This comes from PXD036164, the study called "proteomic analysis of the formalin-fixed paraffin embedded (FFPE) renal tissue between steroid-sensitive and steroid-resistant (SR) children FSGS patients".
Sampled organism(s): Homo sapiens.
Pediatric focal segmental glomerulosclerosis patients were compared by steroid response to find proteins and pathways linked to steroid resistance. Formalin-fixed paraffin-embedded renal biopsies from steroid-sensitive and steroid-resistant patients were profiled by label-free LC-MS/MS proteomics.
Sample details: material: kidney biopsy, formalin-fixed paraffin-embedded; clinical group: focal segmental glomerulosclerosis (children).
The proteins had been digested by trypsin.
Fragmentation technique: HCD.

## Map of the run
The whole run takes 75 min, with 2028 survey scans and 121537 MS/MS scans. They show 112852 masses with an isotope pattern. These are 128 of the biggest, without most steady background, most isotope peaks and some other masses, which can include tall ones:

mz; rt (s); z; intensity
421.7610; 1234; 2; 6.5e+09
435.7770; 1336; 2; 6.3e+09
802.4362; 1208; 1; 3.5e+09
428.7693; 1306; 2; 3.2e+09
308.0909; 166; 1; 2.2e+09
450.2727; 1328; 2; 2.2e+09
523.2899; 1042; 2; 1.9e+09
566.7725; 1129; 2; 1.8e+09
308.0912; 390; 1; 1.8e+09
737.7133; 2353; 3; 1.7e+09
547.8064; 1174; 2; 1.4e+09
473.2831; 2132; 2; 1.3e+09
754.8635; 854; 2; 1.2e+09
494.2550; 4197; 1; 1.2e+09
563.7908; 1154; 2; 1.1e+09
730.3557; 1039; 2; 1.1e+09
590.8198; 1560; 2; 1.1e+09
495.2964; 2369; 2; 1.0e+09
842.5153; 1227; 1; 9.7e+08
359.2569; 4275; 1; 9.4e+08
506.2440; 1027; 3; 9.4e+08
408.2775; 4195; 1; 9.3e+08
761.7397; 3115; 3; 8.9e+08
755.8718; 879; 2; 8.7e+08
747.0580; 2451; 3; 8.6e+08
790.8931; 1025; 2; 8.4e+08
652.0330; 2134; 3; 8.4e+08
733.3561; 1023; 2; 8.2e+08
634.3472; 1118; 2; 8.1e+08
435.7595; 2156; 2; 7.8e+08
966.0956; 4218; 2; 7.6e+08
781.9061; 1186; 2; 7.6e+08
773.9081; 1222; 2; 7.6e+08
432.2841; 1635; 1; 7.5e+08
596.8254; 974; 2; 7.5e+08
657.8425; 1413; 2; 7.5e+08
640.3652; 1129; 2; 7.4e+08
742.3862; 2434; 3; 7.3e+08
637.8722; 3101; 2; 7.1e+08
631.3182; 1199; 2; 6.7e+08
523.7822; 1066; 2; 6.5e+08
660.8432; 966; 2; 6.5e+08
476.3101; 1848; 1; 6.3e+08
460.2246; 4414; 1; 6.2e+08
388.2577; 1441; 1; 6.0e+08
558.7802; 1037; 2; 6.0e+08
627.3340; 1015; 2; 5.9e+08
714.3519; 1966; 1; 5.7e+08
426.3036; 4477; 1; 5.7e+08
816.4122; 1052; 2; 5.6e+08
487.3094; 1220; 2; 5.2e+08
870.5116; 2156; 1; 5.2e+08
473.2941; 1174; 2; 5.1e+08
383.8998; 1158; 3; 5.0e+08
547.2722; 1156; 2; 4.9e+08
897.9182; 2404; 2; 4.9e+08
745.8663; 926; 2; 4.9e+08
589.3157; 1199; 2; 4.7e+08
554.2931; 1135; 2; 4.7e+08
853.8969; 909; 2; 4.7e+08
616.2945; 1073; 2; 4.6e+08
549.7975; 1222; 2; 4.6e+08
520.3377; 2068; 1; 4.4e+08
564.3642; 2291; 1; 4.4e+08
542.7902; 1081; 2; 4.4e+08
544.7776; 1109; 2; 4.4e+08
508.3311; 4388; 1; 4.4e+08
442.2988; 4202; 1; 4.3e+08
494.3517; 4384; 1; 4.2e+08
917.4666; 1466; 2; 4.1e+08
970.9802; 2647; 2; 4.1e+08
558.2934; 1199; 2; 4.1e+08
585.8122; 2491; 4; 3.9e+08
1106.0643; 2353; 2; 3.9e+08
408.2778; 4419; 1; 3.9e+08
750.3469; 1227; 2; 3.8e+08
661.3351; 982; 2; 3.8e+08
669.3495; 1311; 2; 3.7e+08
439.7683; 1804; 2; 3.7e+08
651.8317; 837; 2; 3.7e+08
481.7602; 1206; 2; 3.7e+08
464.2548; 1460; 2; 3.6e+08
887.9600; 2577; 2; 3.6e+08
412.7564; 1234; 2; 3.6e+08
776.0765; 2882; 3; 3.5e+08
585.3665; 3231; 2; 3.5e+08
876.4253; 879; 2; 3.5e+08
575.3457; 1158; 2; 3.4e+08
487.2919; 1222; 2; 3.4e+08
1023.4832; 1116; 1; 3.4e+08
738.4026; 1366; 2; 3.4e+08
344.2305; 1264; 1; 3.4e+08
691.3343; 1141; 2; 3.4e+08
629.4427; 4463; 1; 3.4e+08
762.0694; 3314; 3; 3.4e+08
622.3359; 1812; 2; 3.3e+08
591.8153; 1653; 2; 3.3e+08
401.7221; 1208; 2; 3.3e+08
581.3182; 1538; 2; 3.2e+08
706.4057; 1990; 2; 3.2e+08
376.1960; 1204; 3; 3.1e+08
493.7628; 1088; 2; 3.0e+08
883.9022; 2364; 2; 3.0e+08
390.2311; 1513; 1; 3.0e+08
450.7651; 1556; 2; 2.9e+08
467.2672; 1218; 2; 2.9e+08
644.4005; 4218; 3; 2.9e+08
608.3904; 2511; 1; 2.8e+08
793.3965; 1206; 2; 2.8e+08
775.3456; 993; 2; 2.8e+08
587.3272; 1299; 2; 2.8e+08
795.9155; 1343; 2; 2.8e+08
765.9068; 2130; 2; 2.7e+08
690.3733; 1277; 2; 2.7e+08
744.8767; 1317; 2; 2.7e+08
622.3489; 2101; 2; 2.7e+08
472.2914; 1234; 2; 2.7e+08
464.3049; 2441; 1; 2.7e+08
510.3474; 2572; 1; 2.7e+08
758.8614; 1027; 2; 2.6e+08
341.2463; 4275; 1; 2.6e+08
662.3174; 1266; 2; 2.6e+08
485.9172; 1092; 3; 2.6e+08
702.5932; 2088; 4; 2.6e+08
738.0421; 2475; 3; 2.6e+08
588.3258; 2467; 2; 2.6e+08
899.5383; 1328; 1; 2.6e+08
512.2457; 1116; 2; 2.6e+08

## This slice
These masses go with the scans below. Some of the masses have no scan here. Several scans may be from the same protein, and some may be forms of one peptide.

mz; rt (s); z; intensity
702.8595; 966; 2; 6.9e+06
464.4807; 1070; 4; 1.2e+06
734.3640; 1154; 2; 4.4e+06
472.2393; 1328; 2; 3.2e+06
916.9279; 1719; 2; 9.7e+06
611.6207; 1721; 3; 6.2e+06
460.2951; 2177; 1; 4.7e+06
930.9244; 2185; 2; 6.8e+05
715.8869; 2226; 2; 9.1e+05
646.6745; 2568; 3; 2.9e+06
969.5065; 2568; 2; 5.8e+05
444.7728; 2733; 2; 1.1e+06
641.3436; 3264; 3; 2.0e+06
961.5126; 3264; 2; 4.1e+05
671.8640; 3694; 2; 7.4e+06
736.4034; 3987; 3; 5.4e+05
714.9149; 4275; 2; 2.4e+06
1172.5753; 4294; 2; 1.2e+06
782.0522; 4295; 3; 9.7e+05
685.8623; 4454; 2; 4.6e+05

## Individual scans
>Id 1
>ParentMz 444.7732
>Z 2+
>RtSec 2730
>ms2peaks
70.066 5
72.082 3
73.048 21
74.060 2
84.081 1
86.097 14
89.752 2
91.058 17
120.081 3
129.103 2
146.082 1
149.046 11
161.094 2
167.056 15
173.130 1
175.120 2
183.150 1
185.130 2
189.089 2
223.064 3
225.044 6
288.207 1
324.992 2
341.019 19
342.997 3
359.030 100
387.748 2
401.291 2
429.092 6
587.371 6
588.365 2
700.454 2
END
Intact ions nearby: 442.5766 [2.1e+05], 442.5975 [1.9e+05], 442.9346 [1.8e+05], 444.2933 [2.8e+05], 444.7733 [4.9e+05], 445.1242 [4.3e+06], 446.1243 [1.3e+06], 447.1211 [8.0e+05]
Ranking:
1) TSIWLLR, fairly high
Source protein: UDP-glucuronosyltransferase 1A9 (UGT1A9, O60656) (or a close relative)
Peak annotations: 175.120 = y1, 288.207 = y2, 401.291 = y3, 587.371 = y4, 700.454 = y5, 189.089 = b2, 74.060 = a1, 161.094 = a2, 86.097 = imm. L/I

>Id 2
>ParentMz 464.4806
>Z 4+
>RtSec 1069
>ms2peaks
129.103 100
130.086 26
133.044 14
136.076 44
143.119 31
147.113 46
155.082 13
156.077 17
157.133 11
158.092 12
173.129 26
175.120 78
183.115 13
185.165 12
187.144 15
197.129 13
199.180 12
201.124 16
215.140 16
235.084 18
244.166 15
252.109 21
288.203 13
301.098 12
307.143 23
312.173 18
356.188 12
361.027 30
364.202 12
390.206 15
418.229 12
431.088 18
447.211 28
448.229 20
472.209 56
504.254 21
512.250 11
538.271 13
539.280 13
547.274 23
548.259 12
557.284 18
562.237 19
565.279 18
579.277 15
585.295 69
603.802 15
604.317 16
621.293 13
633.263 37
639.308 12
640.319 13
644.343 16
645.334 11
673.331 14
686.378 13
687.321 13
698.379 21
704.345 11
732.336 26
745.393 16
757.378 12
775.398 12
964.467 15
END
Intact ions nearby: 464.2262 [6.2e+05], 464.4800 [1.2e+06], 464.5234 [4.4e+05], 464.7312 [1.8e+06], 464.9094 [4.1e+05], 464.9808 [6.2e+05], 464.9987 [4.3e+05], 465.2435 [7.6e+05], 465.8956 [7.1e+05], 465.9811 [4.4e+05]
Ranking:
1) NHIM(+15.99)HLEEHLLC(+57.02)HR, high
Source protein: UDP-glucuronosyltransferase 1A9 (UGT1A9, O60656)
Peak annotations: 175.120 = y1, 312.173 = y2, 472.209 = y3, 585.295 = y4, 698.379 = y5, 418.229 = y6^2+, 964.467 = y7, 547.274 = y8^2+, 603.802 = y9^2+, 252.109 = b2, 158.092 = y1-NH3, 235.084 = b2-NH3, 448.229 = b4-CH4SO, 133.044 = imm. C(cam)

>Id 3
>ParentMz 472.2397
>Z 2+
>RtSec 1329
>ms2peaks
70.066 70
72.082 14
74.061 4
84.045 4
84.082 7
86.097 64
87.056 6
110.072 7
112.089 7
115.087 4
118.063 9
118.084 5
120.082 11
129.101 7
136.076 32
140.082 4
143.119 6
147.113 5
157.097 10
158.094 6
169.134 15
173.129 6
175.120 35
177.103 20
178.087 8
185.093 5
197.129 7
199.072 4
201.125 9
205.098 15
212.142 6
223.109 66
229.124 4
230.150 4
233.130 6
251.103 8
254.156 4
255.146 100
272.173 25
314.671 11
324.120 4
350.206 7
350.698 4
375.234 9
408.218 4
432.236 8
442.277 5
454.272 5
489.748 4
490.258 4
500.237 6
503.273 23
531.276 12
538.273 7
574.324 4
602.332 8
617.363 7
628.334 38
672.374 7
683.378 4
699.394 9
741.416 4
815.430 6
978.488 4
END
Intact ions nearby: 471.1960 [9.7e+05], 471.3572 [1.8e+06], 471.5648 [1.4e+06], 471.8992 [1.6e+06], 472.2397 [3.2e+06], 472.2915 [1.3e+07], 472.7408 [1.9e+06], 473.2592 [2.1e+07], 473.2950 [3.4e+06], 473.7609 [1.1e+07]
Ranking:
1) EDPVAWAR, high
Source protein: Sushi domain-containing protein 2 (SUSD2, Q9UGT4)
Peak annotations: 175.120 = y1, 432.236 = y3, 503.273 = y4, 699.394 = y6, 350.206 = y6^2+, 158.094 = y1-NH3, 324.120 = b3-H2O, 70.066 = imm. P, 72.082 = imm. V, 84.045 = imm. E-H2O, 112.089 = imm. R-NH3

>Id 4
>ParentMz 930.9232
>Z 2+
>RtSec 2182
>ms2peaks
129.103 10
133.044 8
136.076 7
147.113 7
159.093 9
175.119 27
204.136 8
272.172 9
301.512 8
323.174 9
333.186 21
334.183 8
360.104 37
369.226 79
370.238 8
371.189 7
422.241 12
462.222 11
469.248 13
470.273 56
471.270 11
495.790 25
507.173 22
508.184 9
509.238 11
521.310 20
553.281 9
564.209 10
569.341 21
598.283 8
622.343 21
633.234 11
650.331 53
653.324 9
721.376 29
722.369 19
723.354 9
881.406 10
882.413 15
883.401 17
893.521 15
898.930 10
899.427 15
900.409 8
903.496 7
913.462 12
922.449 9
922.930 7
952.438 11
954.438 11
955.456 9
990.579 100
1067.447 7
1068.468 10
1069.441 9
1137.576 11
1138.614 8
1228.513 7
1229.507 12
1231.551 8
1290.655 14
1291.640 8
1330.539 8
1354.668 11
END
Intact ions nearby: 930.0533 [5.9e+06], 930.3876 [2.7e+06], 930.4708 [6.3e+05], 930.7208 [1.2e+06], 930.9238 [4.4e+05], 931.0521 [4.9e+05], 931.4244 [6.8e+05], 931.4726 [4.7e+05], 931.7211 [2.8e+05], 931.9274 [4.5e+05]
Ranking:
1) (+27.99)-SDEFGC(+57.02)M(+15.99)PPQVVTPPR, fairly high
Source protein: Basement membrane-specific heparan sulfate proteoglycan core protein (HSPG2, P98160)
Peak annotations: 175.119 = y1, 272.172 = y2, 369.226 = y3, 470.273 = y4, 569.341 = y5, 893.521 = y8, 990.579 = y9, 495.790 = y9^2+, 1354.668 = y12, 360.104 = b3, 507.173 = b4, 323.174 = internal-PPQ, 422.241 = internal-PPQV, 521.310 = internal-PPQVV, 133.044 = imm. C(cam)

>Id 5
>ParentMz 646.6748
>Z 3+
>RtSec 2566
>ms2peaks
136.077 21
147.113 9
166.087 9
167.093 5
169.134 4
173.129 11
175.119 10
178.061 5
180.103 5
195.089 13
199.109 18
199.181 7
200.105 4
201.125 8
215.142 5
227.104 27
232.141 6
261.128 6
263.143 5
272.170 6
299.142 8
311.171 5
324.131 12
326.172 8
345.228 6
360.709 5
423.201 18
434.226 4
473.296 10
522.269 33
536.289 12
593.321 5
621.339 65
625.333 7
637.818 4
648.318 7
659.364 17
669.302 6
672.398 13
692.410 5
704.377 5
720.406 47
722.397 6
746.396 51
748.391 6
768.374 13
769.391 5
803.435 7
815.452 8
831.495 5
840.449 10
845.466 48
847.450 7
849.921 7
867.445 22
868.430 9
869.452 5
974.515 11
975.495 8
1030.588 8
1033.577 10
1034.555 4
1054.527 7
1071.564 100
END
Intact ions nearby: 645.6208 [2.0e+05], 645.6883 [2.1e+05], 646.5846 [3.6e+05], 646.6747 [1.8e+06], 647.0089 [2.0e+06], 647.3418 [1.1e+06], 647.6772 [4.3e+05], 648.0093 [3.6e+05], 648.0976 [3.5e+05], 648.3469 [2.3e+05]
Ranking:
1) GHEVVVVM(+15.99)PEVSWQLGR, high
Source protein: UDP-glucuronosyltransferase 1A9 (UGT1A9, O60656) (or a close relative)
Peak annotations: 175.119 = y1, 232.141 = y2, 345.228 = y3, 659.364 = y5, 746.396 = y6, 845.466 = y7, 974.515 = y8, 1071.564 = y9, 536.289 = y9^2+, 195.089 = b2, 324.131 = b3, 423.201 = b4, 522.269 = b5, 621.339 = b6, 311.171 = b6^2+, 720.406 = b7, 360.709 = b7^2+, 867.445 = b8, 434.226 = b8^2+, 1054.527 = y9-NH3, 167.093 = a2, 692.410 = a7, 199.109 = internal-PE-CO, 227.104 = internal-PE, 326.172 = internal-PEV

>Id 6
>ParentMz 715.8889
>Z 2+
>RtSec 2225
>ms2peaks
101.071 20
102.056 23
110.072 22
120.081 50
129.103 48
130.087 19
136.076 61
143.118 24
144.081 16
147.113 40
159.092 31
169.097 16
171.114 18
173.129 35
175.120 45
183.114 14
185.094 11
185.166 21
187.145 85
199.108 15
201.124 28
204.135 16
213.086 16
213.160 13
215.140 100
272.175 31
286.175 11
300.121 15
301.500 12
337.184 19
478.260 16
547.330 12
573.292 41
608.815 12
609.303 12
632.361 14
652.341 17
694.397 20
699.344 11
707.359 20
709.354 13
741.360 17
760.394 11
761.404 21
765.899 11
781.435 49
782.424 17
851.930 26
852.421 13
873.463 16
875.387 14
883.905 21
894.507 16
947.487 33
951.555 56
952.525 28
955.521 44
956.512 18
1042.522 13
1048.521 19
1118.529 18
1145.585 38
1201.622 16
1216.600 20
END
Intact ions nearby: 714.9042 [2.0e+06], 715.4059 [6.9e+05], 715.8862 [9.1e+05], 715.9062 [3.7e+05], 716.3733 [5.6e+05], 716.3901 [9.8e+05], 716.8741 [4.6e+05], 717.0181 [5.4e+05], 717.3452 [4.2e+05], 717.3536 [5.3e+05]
Ranking:
1) TLAPTWEELSK(+27.99)K, low
2) TLAPTWEELS(+27.99)KK, very low
Source protein: Thioredoxin domain-containing protein 5 (TXNDC5, Q8NBS9)
Peak annotations, taking the likeliest candidate: 147.113 = y1, 632.361 = y5, 761.404 = y6, 947.487 = y7, 1048.521 = y8, 1145.585 = y9, 573.292 = y9^2+, 1216.600 = y10, 608.815 = y10^2+, 215.140 = b2, 286.175 = b3, 129.103 = y1-H2O, 130.087 = y1-NH3, 652.341 = b6-H2O, 187.145 = a2, 707.359 = precursor-NH3^2+, 102.056 = imm. E, 159.092 = imm. W

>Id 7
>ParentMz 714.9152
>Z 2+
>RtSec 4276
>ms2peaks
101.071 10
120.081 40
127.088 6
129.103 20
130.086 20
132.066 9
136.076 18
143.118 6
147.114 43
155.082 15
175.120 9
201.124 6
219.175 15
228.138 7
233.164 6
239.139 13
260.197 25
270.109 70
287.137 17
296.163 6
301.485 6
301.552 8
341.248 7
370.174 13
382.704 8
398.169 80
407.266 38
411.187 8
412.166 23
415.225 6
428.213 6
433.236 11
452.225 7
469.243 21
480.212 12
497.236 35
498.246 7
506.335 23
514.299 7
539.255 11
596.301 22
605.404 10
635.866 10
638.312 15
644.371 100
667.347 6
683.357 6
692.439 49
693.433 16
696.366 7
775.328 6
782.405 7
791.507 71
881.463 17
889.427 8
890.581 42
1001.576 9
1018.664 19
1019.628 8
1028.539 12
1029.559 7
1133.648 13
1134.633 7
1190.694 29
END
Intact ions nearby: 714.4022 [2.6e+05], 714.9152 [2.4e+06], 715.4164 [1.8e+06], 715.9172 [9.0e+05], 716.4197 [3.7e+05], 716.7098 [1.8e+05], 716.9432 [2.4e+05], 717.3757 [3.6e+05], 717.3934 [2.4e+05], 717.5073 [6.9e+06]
Ranking:
1) (+27.99)-IPGDQVVSVVFIK, fairly high
Source protein: Basement membrane-specific heparan sulfate proteoglycan core protein (HSPG2, P98160)
Peak annotations: 147.114 = y1, 260.197 = y2, 407.266 = y3, 506.335 = y4, 605.404 = y5, 692.439 = y6, 791.507 = y7, 890.581 = y8, 1133.648 = y10, 1190.694 = y11, 644.371 = y12^2+, 239.139 = b2, 296.163 = b3, 411.187 = b4, 539.255 = b5, 638.312 = b6, 129.103 = y1-H2O, 130.086 = y1-NH3, 635.866 = y12-NH3^2+, 127.088 = internal-PG-CO, 155.082 = internal-PG, 270.109 = internal-PGD, 398.169 = internal-PGDQ, 497.236 = internal-PGDQV, 101.071 = imm. Q, 120.081 = imm. F

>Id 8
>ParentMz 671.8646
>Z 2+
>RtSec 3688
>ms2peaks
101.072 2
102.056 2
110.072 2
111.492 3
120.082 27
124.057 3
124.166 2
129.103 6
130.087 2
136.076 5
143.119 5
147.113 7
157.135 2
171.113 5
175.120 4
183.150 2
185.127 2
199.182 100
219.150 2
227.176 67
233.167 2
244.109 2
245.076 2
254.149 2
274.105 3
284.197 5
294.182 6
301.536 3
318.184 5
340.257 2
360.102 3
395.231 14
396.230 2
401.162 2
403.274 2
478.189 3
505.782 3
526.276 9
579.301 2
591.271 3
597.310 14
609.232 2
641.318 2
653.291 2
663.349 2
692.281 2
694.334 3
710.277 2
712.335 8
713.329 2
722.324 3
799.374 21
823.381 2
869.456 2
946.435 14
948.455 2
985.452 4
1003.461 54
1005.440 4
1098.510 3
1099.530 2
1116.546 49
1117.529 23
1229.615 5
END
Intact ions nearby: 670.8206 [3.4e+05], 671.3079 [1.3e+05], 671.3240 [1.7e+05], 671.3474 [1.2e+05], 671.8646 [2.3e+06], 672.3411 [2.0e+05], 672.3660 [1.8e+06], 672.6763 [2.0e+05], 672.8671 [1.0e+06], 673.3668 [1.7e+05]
Ranking:
1) ILLGFSDAMTFK, medium
2) LLLGFSDAMTFK, very low
Source protein: UDP-glucuronosyltransferase 1A9 (UGT1A9, O60656) (or a close relative)
Peak annotations, taking the likeliest candidate: 147.113 = y1, 294.182 = y2, 395.231 = y3, 526.276 = y4, 597.310 = y5, 712.335 = y6, 799.374 = y7, 946.435 = y8, 1003.461 = y9, 1116.546 = y10, 1229.615 = y11, 227.176 = b2, 340.257 = b3, 129.103 = y1-H2O, 130.087 = y1-NH3, 579.301 = y5-H2O, 694.334 = y6-H2O, 985.452 = y9-H2O, 1099.530 = y10-NH3, 199.182 = a2, 663.349 = precursor-NH3^2+, 143.119 = internal-LG-CO, 171.113 = internal-LG, 274.105 = internal-SDA, 284.197 = internal-LLG, 318.184 = internal-LGF, 120.082 = imm. F

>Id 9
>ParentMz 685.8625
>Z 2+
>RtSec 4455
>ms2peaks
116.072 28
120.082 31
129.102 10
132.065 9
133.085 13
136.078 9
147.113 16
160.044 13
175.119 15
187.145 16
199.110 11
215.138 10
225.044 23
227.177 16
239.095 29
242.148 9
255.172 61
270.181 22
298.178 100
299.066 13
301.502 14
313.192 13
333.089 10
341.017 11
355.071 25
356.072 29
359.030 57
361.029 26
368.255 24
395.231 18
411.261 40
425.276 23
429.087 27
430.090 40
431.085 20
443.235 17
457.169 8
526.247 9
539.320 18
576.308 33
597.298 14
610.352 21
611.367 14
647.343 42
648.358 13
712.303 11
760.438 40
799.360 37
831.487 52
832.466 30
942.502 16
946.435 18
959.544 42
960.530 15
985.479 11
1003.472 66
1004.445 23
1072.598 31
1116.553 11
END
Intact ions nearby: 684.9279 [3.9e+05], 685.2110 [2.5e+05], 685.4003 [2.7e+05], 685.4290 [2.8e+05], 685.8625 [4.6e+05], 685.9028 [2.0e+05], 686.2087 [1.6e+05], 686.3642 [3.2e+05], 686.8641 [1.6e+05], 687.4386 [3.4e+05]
Ranking:
1) (+27.99)-LLLGFSDAMTFK, low
2) (+27.99)-ILLGFSDAMTFK, low
Source protein: UDP-glucuronosyltransferase 1A9 (UGT1A9, O60656) (or a close relative)
Peak annotations, taking the likeliest candidate: 147.113 = y1, 395.231 = y3, 597.298 = y5, 799.360 = y7, 946.435 = y8, 1003.472 = y9, 1116.553 = y10, 255.172 = b2, 368.255 = b3, 425.276 = b4, 129.102 = y1-H2O, 227.177 = a2, 120.082 = imm. F

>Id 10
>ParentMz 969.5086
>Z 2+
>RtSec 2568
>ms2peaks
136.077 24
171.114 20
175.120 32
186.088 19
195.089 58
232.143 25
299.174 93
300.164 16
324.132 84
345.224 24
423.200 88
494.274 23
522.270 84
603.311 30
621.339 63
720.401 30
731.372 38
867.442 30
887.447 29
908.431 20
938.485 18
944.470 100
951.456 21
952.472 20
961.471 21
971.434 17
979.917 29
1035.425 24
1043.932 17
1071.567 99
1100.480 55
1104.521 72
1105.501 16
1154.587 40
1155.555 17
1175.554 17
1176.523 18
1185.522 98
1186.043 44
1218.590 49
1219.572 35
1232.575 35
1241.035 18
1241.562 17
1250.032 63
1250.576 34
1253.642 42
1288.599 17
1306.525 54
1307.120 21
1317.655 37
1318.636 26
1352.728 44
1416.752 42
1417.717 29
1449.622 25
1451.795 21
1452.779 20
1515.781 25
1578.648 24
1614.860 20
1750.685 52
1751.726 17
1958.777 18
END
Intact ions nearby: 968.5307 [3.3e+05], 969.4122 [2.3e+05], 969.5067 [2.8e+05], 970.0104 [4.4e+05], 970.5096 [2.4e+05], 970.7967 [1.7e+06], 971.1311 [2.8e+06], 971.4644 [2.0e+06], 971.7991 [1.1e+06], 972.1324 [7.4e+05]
Same neutral mass as scan 5, at another charge and at about the same time. Shared peaks include that scan's b5, b6, b7, b8, y1, y2, y3 and y9.
Ranking:
1) GHEVVVVM(+15.99)PEVSWQLGR, high
Source protein: UDP-glucuronosyltransferase 1A9 (UGT1A9, O60656) (or a close relative)
Peak annotations: 175.120 = y1, 232.143 = y2, 345.224 = y3, 1071.567 = y9, 1218.590 = y10, 1317.655 = y11, 1416.752 = y12, 1515.781 = y13, 1614.860 = y14, 195.089 = b2, 324.132 = b3, 423.200 = b4, 522.270 = b5, 621.339 = b6, 720.401 = b7, 867.442 = b8, 494.274 = a5, 299.174 = internal-QLG

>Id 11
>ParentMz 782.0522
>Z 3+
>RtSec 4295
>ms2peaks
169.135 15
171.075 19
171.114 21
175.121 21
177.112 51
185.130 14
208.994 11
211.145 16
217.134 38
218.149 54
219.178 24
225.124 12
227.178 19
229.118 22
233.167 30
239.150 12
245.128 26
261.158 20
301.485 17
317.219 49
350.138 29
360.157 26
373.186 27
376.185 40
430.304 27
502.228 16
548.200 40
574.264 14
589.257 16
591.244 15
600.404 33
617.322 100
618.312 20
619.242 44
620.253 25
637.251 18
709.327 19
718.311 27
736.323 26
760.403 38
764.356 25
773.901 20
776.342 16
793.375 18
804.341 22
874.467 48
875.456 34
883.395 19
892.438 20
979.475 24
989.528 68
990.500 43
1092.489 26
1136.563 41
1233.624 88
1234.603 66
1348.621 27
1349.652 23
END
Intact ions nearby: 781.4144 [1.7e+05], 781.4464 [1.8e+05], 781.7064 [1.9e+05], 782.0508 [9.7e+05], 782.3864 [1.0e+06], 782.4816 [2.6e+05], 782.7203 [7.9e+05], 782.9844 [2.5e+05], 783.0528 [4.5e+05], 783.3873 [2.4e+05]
Ranking:
1) ESSFDAVFLDPFDNC(+57.02)GLIVAK, high
Source protein: UDP-glucuronosyltransferase 1A9 (UGT1A9, O60656)
Peak annotations: 218.149 = y2, 317.219 = y3, 430.304 = y4, 600.404 = y6, 874.467 = y8, 989.528 = y9, 1136.563 = y10, 1233.624 = y11, 617.322 = y11^2+, 637.251 = b6, 736.323 = b7, 883.395 = b8, 548.200 = b5-H2O, 619.242 = b6-H2O, 718.311 = b7-H2O, 350.138 = internal-SFD, 360.157 = internal-DPF

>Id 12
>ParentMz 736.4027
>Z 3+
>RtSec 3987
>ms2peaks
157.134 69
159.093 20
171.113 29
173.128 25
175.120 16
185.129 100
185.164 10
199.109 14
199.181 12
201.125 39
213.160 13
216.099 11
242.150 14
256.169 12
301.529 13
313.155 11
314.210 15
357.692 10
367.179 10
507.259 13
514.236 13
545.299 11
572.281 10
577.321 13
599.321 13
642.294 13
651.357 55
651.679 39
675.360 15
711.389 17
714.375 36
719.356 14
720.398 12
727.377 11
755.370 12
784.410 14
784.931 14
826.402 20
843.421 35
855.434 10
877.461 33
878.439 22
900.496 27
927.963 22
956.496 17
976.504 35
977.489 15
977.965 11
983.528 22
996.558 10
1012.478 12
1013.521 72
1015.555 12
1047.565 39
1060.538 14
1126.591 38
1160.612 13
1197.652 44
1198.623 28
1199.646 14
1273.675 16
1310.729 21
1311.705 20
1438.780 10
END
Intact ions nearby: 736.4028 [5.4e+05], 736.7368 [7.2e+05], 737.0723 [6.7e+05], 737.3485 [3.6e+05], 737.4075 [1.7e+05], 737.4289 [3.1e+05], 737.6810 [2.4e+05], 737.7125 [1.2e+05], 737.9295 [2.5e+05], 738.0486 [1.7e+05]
Ranking:
1) ALAPTWEQLALGLEHSE(+14.02)TVK, medium
2) ALAPTWEQLALGLEHSETVK(+14.02), very low
Source protein: Thioredoxin domain-containing protein 5 (TXNDC5, Q8NBS9)
Peak annotations, taking the likeliest candidate: 577.321 = y5, 714.375 = y6, 357.692 = y6^2+, 843.421 = y7, 956.496 = y8, 1013.521 = y9, 507.259 = y9^2+, 1126.591 = y10, 1197.652 = y11, 599.321 = y11^2+, 1310.729 = y12, 1438.780 = y13, 784.410 = y14^2+, 877.461 = y15^2+, 976.504 = y17^2+, 185.129 = b2, 256.169 = b3, 826.402 = y7-NH3, 711.389 = y13-NH3^2+, 157.134 = a2, 171.113 = internal-LG, 173.128 = internal-TV-CO, 201.125 = internal-TV, 242.150 = internal-QL, 755.370 = internal-PTWEQL, 159.093 = imm. W

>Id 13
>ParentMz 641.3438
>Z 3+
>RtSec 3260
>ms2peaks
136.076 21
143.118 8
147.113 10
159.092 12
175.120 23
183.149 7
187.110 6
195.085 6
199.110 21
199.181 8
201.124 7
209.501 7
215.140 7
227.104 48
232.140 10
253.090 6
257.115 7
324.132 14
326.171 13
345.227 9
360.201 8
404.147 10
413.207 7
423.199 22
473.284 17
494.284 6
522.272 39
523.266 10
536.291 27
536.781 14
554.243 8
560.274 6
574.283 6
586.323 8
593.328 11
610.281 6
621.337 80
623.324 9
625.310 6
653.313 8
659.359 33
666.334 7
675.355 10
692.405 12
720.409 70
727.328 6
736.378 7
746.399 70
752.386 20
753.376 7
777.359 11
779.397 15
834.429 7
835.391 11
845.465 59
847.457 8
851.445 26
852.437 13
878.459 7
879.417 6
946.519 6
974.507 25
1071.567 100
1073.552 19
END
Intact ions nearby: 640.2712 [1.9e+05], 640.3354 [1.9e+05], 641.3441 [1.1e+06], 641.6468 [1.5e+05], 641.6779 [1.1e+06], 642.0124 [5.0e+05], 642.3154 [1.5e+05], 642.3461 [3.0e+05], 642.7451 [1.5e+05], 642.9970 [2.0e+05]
Compared with scan 5, this peptide measures about 15.99 Da lighter. Shared peaks include that scan's y2, y3, y5, y6, y7, y8, y9 and y9^2+. Moved by the same mass: scan 5's b8 to 851.445.
Ranking:
1) GHEVVVVMPEVSWQLGR, high
Source protein: UDP-glucuronosyltransferase 1A9 (UGT1A9, O60656) (or a close relative)
Peak annotations: 175.120 = y1, 232.140 = y2, 345.227 = y3, 473.284 = y4, 659.359 = y5, 746.399 = y6, 845.465 = y7, 974.507 = y8, 1071.567 = y9, 536.291 = y9^2+, 195.085 = b2, 324.132 = b3, 423.199 = b4, 522.272 = b5, 621.337 = b6, 720.409 = b7, 851.445 = b8, 623.324 = b12-H2O^2+, 187.110 = internal-VS, 199.110 = internal-PE-CO, 227.104 = internal-PE, 326.171 = internal-PEV, 413.207 = internal-PEVS, 159.092 = imm. W

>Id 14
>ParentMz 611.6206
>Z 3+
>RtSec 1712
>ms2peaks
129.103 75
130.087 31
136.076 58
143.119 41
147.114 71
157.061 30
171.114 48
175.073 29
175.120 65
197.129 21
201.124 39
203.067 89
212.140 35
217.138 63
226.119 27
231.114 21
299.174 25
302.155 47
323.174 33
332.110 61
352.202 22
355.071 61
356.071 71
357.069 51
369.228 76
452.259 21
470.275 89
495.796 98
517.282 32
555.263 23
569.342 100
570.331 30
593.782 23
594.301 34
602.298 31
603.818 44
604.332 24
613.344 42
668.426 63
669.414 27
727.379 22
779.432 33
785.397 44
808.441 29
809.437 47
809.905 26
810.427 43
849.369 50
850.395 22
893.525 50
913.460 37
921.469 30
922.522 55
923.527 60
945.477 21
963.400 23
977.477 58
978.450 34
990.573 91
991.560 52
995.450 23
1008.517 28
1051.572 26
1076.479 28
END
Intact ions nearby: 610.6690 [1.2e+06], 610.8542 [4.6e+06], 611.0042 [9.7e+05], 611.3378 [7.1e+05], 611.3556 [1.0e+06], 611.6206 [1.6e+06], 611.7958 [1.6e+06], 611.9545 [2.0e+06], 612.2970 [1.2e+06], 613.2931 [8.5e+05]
Compared with scan 4, the neutral mass is about 27.99 Da lighter. Recurring here: that scan's y1, y3, y4, y5, y8, y9 and y9^2+. Moved by the same mass: that scan's b3 to 332.110.
Ranking:
1) SDEFGC(+57.02)M(+15.99)PPQVVTPPR, high
Source protein: Basement membrane-specific heparan sulfate proteoglycan core protein (HSPG2, P98160)
Peak annotations: 175.120 = y1, 369.228 = y3, 470.275 = y4, 569.342 = y5, 893.525 = y8, 990.573 = y9, 495.796 = y9^2+, 203.067 = b2, 332.110 = b3, 352.202 = y3-NH3, 452.259 = y4-H2O, 175.073 = a2, 323.174 = internal-PPQ

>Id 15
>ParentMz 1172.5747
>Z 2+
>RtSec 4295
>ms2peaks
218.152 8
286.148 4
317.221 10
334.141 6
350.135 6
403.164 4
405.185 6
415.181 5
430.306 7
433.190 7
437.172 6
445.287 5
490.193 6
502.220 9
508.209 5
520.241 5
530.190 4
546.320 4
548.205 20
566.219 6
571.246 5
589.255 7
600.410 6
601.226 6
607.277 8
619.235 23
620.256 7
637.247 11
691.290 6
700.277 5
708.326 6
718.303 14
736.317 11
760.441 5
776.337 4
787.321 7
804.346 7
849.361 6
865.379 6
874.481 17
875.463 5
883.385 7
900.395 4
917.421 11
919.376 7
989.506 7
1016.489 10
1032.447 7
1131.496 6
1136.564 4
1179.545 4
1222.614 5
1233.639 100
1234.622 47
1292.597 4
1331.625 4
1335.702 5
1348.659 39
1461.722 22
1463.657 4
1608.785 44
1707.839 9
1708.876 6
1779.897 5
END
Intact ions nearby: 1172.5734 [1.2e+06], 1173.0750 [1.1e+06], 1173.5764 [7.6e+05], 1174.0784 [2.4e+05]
Same neutral mass as scan 11, at another charge and at about the same time. The peaks in common include that scan's y2, y3, y4, y6, y8, y9, y10 and y11.
Ranking:
1) ESSFDAVFLDPFDNC(+57.02)GLIVAK, high
Source protein: UDP-glucuronosyltransferase 1A9 (UGT1A9, O60656)
Peak annotations: 218.152 = y2, 317.221 = y3, 430.306 = y4, 600.410 = y6, 760.441 = y7, 874.481 = y8, 989.506 = y9, 1136.564 = y10, 1233.639 = y11, 1348.659 = y12, 1461.722 = y13, 1608.785 = y14, 566.219 = b5, 637.247 = b6, 736.317 = b7, 883.385 = b8, 1331.625 = y12-NH3, 548.205 = b5-H2O, 619.235 = b6-H2O, 718.303 = b7-H2O, 865.379 = b8-H2O, 708.326 = a7, 334.141 = internal-FDA, 350.135 = internal-SFD

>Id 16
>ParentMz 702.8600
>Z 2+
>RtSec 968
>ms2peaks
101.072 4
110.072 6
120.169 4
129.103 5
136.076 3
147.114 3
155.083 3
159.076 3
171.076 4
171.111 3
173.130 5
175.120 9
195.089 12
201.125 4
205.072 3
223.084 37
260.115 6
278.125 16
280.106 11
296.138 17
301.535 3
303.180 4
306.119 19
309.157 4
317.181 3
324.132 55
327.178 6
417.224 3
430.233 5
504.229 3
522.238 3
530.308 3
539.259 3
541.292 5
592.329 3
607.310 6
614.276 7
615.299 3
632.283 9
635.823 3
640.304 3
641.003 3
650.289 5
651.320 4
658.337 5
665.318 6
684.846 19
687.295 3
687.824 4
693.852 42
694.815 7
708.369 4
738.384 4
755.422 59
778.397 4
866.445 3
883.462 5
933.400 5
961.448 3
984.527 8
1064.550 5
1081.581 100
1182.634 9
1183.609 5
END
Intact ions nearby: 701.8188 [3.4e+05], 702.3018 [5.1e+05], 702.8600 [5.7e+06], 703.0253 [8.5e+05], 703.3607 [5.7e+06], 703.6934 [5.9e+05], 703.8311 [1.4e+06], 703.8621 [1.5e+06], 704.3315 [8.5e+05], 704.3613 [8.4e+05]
Ranking:
1) (+27.99)-GHTPTQPGALNQR, fairly high
Source protein: Basement membrane-specific heparan sulfate proteoglycan core protein (HSPG2, P98160)
Peak annotations: 175.120 = y1, 303.180 = y2, 417.224 = y3, 530.308 = y4, 755.422 = y7, 984.527 = y9, 1081.581 = y10, 541.292 = y10^2+, 1182.634 = y11, 223.084 = b2, 324.132 = b3, 522.238 = b5, 650.289 = b6, 738.384 = y7-NH3, 866.445 = y8-NH3, 1064.550 = y10-NH3, 205.072 = b2-H2O, 306.119 = b3-H2O, 504.229 = b5-H2O, 632.283 = b6-H2O, 195.089 = a2, 296.138 = a3, 693.852 = precursor-H2O^2+, 155.083 = internal-PG, 101.072 = imm. Q, 110.072 = imm. H

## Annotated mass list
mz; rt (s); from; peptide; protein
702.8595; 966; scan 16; (+27.99)-GHTPTQPGALNQR; HSPG2
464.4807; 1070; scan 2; NHIM(+15.99)HLEEHLLC(+57.02)HR; UGT1A9
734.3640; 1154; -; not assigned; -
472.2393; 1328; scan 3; EDPVAWAR; SUSD2
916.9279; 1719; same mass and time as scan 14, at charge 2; SDEFGC(+57.02)M(+15.99)PPQVVTPPR; HSPG2
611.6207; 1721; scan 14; SDEFGC(+57.02)M(+15.99)PPQVVTPPR; HSPG2
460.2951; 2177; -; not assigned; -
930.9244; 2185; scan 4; (+27.99)-SDEFGC(+57.02)M(+15.99)PPQVVTPPR; HSPG2
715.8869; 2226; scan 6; TLAPTWEELSK(+27.99)K (site uncertain); TXNDC5
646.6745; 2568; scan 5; GHEVVVVM(+15.99)PEVSWQLGR; UGT1A9 (or a close relative)
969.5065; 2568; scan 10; GHEVVVVM(+15.99)PEVSWQLGR; UGT1A9 (or a close relative)
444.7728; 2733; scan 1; TSIWLLR; UGT1A9 (or a close relative)
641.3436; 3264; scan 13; GHEVVVVMPEVSWQLGR; UGT1A9 (or a close relative)
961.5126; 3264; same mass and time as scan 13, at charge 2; GHEVVVVMPEVSWQLGR; UGT1A9 (or a close relative)
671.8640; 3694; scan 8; ILLGFSDAMTFK (I or L uncertain); UGT1A9 (or a close relative)
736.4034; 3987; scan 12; ALAPTWEQLALGLEHSE(+14.02)TVK (site uncertain); TXNDC5
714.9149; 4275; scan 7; (+27.99)-IPGDQVVSVVFIK; HSPG2
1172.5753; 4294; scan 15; ESSFDAVFLDPFDNC(+57.02)GLIVAK; UGT1A9
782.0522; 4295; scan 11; ESSFDAVFLDPFDNC(+57.02)GLIVAK; UGT1A9
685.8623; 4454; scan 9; (+27.99)-LLLGFSDAMTFK (I or L uncertain); UGT1A9 (or a close relative)

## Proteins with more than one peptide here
- Scans 1, 2, 5, 8, 9, 10, 11, 13 and 15: 6 peptides of UDP-glucuronosyltransferase 1A9 (UGT1A9, O60656). These scans cover residues 52-68, 139-159, 193-204, 209-222 and 248-254 of its 530 residues. 4 of the peptides could also come from a close relative.
- Scans 4, 7, 14 and 16: 3 peptides of Basement membrane-specific heparan sulfate proteoglycan core protein (HSPG2, P98160). These scans cover residues 126-138, 398-413 and 648-660 of its 4391 residues.
- Scans 6 and 12: 2 peptides of Thioredoxin domain-containing protein 5 (TXNDC5, Q8NBS9). These scans cover residues 222-241 and 355-366 of its 432 residues.